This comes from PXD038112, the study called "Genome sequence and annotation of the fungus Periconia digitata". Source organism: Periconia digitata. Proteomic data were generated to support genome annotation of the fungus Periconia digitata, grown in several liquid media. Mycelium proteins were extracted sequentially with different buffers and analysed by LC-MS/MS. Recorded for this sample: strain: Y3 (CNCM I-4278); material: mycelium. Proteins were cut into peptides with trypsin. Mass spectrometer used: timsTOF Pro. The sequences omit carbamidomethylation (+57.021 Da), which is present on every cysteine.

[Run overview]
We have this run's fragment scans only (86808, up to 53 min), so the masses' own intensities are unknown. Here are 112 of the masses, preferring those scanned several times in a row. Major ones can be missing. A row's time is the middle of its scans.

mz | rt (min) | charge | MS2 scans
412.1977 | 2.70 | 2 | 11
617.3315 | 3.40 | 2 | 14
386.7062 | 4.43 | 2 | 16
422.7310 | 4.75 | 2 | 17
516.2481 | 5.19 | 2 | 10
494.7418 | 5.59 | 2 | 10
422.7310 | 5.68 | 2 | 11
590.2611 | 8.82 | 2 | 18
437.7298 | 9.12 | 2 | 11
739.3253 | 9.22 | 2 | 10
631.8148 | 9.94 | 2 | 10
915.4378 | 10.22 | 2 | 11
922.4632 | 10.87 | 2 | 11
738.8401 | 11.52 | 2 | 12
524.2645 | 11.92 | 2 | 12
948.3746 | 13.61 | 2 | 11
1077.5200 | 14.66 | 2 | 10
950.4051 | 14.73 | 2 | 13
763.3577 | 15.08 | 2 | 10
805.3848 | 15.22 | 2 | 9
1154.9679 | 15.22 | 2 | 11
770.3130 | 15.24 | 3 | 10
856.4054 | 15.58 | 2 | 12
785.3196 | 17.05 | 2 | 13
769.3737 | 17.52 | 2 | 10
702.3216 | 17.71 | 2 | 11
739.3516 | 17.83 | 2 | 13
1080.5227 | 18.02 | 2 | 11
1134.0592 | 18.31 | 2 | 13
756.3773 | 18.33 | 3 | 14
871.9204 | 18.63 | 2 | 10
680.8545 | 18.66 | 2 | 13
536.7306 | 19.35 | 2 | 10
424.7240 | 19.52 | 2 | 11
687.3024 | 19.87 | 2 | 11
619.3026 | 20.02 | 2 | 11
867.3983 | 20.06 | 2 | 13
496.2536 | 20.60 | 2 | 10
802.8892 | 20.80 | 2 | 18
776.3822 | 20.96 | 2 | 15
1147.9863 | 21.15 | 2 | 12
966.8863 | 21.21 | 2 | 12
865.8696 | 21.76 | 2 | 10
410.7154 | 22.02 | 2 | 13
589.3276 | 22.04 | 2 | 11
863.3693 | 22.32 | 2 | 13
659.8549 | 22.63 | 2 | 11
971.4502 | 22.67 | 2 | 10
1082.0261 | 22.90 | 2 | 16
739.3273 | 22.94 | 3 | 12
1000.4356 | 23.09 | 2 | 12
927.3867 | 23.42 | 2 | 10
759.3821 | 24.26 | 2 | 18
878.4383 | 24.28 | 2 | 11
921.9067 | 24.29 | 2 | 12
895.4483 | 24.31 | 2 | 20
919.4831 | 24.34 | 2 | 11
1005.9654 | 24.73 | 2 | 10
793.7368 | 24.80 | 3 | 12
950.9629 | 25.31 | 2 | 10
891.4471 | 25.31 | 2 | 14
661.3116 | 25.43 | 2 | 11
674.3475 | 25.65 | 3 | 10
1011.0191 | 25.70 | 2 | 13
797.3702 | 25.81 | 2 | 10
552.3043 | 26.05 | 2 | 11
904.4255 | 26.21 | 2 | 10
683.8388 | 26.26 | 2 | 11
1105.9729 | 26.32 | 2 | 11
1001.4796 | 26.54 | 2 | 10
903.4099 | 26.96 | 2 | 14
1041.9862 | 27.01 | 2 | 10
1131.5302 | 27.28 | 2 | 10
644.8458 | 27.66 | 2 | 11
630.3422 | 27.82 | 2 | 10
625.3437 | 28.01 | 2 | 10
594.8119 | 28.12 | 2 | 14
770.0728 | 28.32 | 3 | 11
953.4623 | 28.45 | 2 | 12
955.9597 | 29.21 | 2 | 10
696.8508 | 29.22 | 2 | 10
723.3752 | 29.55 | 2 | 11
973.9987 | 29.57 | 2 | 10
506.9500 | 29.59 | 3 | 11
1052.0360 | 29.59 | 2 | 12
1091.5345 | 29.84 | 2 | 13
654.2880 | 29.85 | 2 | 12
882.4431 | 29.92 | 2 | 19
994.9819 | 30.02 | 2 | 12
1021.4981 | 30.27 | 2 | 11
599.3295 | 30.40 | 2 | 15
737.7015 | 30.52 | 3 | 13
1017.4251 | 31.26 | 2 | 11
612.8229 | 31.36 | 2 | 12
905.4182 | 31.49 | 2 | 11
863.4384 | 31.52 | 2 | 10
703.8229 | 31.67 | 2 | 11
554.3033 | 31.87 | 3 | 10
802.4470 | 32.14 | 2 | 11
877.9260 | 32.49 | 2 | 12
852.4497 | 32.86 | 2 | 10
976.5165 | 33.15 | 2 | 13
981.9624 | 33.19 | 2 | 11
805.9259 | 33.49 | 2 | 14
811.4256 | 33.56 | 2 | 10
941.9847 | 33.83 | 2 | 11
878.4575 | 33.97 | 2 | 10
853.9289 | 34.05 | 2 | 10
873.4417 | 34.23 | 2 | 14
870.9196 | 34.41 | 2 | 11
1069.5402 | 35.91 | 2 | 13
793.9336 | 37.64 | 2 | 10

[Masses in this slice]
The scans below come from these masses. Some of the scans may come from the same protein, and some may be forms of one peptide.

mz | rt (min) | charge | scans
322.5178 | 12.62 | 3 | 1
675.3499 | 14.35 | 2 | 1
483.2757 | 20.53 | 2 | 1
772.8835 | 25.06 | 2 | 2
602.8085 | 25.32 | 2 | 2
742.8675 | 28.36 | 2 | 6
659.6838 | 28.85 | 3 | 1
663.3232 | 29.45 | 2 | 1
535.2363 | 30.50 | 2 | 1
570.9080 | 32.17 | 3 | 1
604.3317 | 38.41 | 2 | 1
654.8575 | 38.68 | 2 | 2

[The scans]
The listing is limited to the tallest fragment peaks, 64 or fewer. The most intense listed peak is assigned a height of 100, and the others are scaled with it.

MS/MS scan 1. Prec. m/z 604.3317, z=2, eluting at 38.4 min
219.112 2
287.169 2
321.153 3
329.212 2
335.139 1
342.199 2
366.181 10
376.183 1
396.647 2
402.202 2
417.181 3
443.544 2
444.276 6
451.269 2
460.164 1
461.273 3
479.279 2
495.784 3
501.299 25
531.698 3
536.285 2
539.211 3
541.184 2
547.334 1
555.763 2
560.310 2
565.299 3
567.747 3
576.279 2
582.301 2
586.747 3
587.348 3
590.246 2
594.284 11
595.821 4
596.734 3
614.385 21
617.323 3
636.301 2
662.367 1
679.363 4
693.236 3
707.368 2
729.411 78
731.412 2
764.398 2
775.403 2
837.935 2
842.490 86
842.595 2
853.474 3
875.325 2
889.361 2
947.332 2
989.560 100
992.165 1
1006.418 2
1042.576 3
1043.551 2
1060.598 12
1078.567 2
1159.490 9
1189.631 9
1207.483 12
Ranking:
* FAFLDIGPLSK (confidence 99%)
From: Adenosine 5'-monophosphoramidase HNT1 (PDIGIT_LOCUS11923, A0A9W4UNZ2)
Annotated peaks: y4 = 444.276 | y5 +G = 501.299 | y6 +I = 614.385 | y7 +D = 729.411 | y8 +L = 842.490 | y9 +F = 989.560 | y10 +A = 1060.598 | b2 +FA = 219.112 | b3 +F = 366.181 | b5 +LD = 594.284 | b6 +I = 707.368 | b7 +G = 764.398 | y3-H2O = 329.212 | y10-H2O = 1042.576 | b5-H2O = 576.279 | b10-H2O = 1043.551 | precursor-NH3++ = 595.821 | internal LDI = 342.199 | internal FLD = 376.183

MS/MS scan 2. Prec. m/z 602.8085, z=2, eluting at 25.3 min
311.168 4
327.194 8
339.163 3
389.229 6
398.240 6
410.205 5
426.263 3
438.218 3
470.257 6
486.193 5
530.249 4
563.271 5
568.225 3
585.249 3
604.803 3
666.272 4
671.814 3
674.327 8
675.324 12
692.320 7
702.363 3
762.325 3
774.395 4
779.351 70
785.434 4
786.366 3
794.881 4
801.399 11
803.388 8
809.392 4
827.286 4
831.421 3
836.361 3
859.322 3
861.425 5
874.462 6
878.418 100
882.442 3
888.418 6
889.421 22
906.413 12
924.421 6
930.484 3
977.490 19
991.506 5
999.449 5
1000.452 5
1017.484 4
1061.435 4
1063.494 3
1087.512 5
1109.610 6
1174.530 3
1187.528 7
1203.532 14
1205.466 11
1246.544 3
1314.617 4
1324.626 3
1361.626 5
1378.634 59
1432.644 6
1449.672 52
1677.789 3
Ranking:
* GGLVVSETWEK (confidence 90%)
From: AB hydrolase-1 domain-containing protein (PDIGIT_LOCUS9334, A0A9W4UHE0)
Annotated peaks: y5 = 692.320 | y6 +S = 779.351 | y7 +V = 878.418 | y8 +V = 977.490 | b5 = 426.263 | y6-NH3 = 762.325

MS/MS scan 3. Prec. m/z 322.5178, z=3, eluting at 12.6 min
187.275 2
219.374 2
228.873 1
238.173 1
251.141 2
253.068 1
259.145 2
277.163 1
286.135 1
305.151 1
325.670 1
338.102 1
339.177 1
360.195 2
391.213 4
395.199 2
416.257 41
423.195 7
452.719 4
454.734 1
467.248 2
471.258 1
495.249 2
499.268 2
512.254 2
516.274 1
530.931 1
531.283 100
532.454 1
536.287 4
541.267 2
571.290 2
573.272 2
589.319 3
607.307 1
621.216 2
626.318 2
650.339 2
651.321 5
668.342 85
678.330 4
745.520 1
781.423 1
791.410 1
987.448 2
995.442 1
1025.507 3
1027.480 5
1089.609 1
Ranking:
* ALIDHLQR (confidence 90%)
From: Polyketide synthase (PDIGIT_LOCUS448, A0A9W4U1S4)
Annotated peaks: y3 +LQR = 416.257 | y4++ +H = 277.163 | y5 +D = 668.342 | y6 +I = 781.423 | y6++ = 391.213 | y4-NH3 = 536.287 | y5-H2O = 650.339 | y5-NH3 = 651.321 | y5-H2O++ = 325.670

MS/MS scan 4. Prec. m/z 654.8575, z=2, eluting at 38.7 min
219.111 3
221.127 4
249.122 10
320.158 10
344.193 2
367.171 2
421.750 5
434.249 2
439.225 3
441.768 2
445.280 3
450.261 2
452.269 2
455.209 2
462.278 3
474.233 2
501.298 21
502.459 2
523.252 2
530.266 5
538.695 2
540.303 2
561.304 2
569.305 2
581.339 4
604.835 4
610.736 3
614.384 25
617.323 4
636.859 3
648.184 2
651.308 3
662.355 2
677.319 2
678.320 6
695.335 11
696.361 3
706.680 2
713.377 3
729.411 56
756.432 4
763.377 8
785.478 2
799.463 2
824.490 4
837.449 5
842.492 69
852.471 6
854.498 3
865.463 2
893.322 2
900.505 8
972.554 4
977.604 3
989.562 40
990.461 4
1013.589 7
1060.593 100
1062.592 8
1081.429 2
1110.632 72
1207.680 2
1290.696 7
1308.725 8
Against scan 1, this peptide measures about 101.05 Da heavier. Recurring here: scan 1's y5, y6, y7, y8, y9 and y10. Shifted by that mass: scan 1's b2 to 320.158 (b3 here), b5 to 695.335 (b6 here).
Ranking:
* TFAFLDIGPLSK (confidence 99%)
From: Adenosine 5'-monophosphoramidase HNT1 (PDIGIT_LOCUS11923, A0A9W4UNZ2)
Annotated peaks: y5 = 501.298 | y6 +I = 614.384 | y7 +D = 729.411 | y8 +L = 842.492 | y8++ = 421.750 | y9 +F = 989.562 | y10 +A = 1060.593 | b2 +TF = 249.122 | b3 +A = 320.158 | b6 +FLD = 695.335 | y8-H2O = 824.490 | b6-H2O = 677.319 | a2 = 221.127 | internal FA = 219.111

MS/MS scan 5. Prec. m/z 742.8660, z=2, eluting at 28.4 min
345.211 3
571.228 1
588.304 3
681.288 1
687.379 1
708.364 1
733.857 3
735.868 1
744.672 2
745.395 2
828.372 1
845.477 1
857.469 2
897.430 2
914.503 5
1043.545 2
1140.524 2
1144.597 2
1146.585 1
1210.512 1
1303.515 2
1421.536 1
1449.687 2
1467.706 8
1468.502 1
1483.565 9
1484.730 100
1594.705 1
Ranking:
* PNETEGLGVGWPTK (confidence 90%)
From: Adenosine 5'-monophosphoramidase HNT1 (PDIGIT_LOCUS11923, A0A9W4UNZ2)
Annotated peaks: y3 +PTK = 345.211 | y5 +GW = 588.304 | y6 +V = 687.379 | y9 +GLG = 914.503 | y10 +E = 1043.545 | y11 +T = 1144.597 | b5 = 571.228 | b9 = 897.430 | b11 +GW = 1140.524 | precursor-H2O++ = 733.857 | precursor = 1484.730

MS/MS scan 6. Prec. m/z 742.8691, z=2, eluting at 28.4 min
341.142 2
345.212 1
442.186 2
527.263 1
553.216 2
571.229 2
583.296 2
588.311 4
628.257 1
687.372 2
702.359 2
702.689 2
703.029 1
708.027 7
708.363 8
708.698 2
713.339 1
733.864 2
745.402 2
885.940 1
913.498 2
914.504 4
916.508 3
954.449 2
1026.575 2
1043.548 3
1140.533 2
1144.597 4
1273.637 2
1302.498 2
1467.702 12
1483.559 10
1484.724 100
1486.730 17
Same precursor as scan 5 and at about the same time. Shared peaks include scan 5's b5, b11, y3, y5, y6, y9, y10 and y11.
Ranking:
* PNETEGLGVGWPTK (confidence 99%)
From: Adenosine 5'-monophosphoramidase HNT1 (PDIGIT_LOCUS11923, A0A9W4UNZ2)
Annotated peaks: y3 +PTK = 345.212 | y5 +GW = 588.311 | y6 +V = 687.372 | y9 +GLG = 914.504 | y10 +E = 1043.548 | y11 +T = 1144.597 | y12 +E = 1273.637 | b3 +PNE = 341.142 | b4 +T = 442.186 | b5 +E = 571.229 | b6 +G = 628.257 | b10 = 954.449 | b11 +W = 1140.533 | b5-H2O = 553.216 | precursor-H2O++ = 733.864 | precursor = 1484.724

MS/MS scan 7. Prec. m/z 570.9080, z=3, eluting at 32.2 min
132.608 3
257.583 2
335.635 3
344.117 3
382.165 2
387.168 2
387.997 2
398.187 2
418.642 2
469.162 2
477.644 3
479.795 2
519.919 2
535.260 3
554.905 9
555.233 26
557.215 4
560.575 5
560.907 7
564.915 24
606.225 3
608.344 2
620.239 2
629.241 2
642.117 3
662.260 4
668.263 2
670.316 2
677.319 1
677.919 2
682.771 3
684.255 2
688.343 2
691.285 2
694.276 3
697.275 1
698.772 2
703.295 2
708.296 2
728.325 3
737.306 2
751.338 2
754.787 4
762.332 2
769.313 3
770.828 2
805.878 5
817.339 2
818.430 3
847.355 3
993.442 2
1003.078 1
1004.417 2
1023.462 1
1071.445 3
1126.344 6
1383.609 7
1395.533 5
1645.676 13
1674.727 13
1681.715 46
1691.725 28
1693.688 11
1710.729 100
Ranking: none found

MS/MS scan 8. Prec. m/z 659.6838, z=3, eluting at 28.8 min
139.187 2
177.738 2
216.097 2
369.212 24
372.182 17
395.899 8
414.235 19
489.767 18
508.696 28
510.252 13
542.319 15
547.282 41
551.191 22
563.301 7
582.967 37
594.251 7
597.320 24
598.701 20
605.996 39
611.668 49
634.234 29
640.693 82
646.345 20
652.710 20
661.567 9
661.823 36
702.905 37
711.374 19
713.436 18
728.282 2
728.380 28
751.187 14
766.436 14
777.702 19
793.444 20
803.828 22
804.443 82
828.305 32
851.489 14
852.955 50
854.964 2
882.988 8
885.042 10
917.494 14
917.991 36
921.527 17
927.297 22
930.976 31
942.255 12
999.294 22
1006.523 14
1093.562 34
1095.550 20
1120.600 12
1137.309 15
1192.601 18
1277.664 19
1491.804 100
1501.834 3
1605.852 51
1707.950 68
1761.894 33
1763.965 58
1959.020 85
Ranking:
* GSAGVNSLVVDGAGHGLPLEK (confidence 99%)
From: AB hydrolase-1 domain-containing protein (PDIGIT_LOCUS9334, A0A9W4UHE0)
Annotated peaks: y7 = 793.444 | y9 +AG = 921.527 | y10++ +G = 489.767 | y11 +D = 1093.562 | y11++ = 547.282 | y12 +V = 1192.601 | y13++ +V = 646.345 | y14++ +L = 702.905 | y15 +S = 1491.804 | y16 +N = 1605.852 | y17++ +V = 852.955 | b3 +GSA = 216.097 | b5 +GV = 372.182 | internal VNSL = 414.235

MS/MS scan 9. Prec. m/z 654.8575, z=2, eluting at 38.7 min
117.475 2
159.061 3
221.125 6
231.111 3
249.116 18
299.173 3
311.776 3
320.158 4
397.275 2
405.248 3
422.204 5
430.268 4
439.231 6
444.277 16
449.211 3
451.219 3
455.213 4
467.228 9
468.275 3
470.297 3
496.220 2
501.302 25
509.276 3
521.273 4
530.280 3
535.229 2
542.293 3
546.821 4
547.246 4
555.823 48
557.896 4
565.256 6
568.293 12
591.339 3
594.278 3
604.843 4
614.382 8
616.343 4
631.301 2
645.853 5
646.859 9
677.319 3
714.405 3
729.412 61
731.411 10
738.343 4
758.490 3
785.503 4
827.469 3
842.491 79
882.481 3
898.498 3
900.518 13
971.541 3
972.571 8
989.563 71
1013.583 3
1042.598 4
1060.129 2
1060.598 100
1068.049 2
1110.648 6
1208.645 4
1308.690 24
The same precursor as scan 4 and at about the same time. Shared peaks include that scan's b3, y5, y6, y7, y8, y9 and y10.
Ranking:
* TFAFLDIGPLSK (confidence 99%)
From: Adenosine 5'-monophosphoramidase HNT1 (PDIGIT_LOCUS11923, A0A9W4UNZ2)
Annotated peaks: y4 = 444.277 | y5 +G = 501.302 | y6 +I = 614.382 | y7 +D = 729.412 | y8 +L = 842.491 | y9 +F = 989.563 | y10 +A = 1060.598 | b3 +TFA = 320.158 | b4 +F = 467.228 | y9-H2O = 971.541 | y10-H2O = 1042.598 | b2-H2O = 231.111 | b4-H2O = 449.211 | b6-H2O = 677.319 | a2 = 221.125 | a4 = 439.231 | precursor-H2O++ = 645.853

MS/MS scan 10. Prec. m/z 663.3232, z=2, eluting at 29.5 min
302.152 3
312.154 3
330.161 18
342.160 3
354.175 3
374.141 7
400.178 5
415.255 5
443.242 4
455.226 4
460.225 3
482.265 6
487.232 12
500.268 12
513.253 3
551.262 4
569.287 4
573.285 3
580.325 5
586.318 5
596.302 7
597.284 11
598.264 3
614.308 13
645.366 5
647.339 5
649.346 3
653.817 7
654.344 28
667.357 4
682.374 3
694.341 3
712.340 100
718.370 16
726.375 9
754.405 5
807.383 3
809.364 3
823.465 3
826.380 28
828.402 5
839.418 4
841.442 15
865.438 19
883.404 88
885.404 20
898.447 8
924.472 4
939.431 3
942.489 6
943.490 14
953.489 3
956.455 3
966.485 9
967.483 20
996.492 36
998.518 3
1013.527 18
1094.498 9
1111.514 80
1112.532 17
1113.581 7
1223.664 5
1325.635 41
Ranking: unidentified

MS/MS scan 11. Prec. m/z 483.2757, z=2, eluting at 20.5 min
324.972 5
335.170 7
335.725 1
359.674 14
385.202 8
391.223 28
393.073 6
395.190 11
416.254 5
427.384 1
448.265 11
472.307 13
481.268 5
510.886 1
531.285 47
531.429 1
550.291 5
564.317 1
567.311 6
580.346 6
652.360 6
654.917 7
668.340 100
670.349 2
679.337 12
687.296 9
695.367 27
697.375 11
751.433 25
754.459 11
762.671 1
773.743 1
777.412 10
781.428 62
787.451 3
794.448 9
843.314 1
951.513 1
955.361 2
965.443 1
Same neutral mass as scan 3, at another charge, but 8 min later. Shared peaks include scan 3's y3, y5, y6 and y6++.
Ranking:
* ALIDHLQR (confidence 80%)
From: Polyketide synthase (PDIGIT_LOCUS448, A0A9W4U1S4), if the peptide is right
Annotated peaks: y3 +LQR = 416.254 | y5 +DH = 668.340 | y6 +I = 781.428 | y6++ = 391.223 | b5 = 550.291

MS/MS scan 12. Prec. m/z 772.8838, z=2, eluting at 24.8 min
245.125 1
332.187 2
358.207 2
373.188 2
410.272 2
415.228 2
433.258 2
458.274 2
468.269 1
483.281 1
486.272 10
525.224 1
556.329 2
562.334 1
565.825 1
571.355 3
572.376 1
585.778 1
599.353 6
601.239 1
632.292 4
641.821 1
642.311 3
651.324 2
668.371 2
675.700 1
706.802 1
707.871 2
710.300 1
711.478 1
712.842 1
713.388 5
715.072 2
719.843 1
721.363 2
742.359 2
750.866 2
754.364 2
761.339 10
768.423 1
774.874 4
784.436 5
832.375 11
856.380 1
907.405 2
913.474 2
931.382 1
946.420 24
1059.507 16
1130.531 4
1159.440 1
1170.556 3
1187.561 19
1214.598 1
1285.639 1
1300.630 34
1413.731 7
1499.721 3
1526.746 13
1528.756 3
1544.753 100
Ranking:
* MLQIDGADPVFNPK (confidence 55%)
From: Uncharacterized protein (PDIGIT_LOCUS9437, A0A9W4UK34), if the peptide is right
Annotated peaks: y3 +NPK = 358.207 | y10 = 1059.507 | y13 +LQI = 1413.731 | b3 +MLQ = 373.188 | b4 +I = 486.272 | b11 = 1187.561 | y12-H2O++ = 641.821 | y12-NH3++ = 642.311 | a4 = 458.274

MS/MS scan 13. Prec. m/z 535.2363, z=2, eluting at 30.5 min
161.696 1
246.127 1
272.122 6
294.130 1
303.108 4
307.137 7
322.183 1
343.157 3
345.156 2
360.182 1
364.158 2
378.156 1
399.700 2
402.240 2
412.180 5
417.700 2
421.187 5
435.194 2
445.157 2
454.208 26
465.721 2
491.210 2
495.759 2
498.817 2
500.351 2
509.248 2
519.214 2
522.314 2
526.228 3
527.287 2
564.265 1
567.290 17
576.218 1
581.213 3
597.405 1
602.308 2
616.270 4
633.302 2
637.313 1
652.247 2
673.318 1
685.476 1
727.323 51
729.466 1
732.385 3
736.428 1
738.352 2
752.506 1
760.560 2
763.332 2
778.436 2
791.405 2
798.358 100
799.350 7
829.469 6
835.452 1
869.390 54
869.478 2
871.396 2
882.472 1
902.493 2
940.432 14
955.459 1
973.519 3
Ranking:
* (ac)-SAAACIFCK (confidence 99%)
From: Adenosine 5'-monophosphoramidase HNT1 (PDIGIT_LOCUS11923, A0A9W4UNZ2)
Annotated peaks: y2 +CK = 307.137 | y3 +F = 454.208 | y4 +I = 567.290 | y5 +C = 727.323 | y5++ = 364.158 | y6 +A = 798.358 | y7 +A = 869.390 | y7++ = 435.194 | y8 +A = 940.432 | b3 +(ac)-SAA = 272.122 | b4 +A = 343.157 | b6 +CI = 616.270 | b7 +F = 763.332 | precursor-H2O++ = 526.228 | internal AAC = 303.108 | internal ACI = 345.156 | internal CIF = 421.187 | internal CIFC = 581.213

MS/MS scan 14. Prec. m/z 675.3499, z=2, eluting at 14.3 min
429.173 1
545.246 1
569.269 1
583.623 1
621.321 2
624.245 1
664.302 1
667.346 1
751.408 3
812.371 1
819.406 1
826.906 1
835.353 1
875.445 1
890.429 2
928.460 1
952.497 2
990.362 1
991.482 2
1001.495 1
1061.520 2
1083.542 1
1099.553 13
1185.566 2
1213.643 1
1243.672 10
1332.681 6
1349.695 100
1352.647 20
Ranking:
* HIFNSTSTLTTK (confidence 90%)
From: Phospholipid/glycerol acyltransferase domain-containing protein (PDIGIT_LOCUS10410, A0A9W4UKE2)
Annotated peaks: y7 = 751.408 | y9 +NS = 952.497 | y10 +F = 1099.553 | b9 = 1001.495

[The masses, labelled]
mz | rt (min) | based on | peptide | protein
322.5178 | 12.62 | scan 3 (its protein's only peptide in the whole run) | ALIDHLQR | Polyketide synthase (A0A9W4U1S4) (rests on one peptide)
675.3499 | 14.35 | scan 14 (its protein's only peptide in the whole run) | HIFNSTSTLTTK | Phospholipid/glycerol acyltransferase domain-containing protein (A0A9W4UKE2) (rests on one peptide)
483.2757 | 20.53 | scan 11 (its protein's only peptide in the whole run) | ALIDHLQR (uncertain) | Polyketide synthase (A0A9W4U1S4), if the peptide is right (rests on one peptide)
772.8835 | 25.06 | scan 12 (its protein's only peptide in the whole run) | MLQIDGADPVFNPK (uncertain) | Uncharacterized protein (A0A9W4UK34), if the peptide is right (rests on one peptide)
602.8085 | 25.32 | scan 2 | GGLVVSETWEK | AB hydrolase-1 domain-containing protein (A0A9W4UHE0)
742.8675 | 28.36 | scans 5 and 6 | PNETEGLGVGWPTK | Adenosine 5'-monophosphoramidase HNT1 (A0A9W4UNZ2)
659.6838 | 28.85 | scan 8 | GSAGVNSLVVDGAGHGLPLEK | AB hydrolase-1 domain-containing protein (A0A9W4UHE0)
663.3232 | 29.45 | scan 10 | not assigned | -
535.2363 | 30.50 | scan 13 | (ac)-SAAACIFCK | Adenosine 5'-monophosphoramidase HNT1 (A0A9W4UNZ2)
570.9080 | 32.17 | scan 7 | not assigned | -
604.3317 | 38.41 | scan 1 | FAFLDIGPLSK | Adenosine 5'-monophosphoramidase HNT1 (A0A9W4UNZ2)
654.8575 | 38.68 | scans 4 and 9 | TFAFLDIGPLSK | Adenosine 5'-monophosphoramidase HNT1 (A0A9W4UNZ2)

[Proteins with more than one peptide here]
- Scans 1, 4, 5, 6, 9 and 13: 4 peptides of Adenosine 5'-monophosphoramidase HNT1 (PDIGIT_LOCUS11923, A0A9W4UNZ2). These scans cover residues 2-10, 27-38 and 104-117 of its 135 residues.
- Scans 2 and 8: 2 peptides of AB hydrolase-1 domain-containing protein (PDIGIT_LOCUS9334, A0A9W4UHE0). These scans cover residues 329-349 and 386-396 of its 414 residues.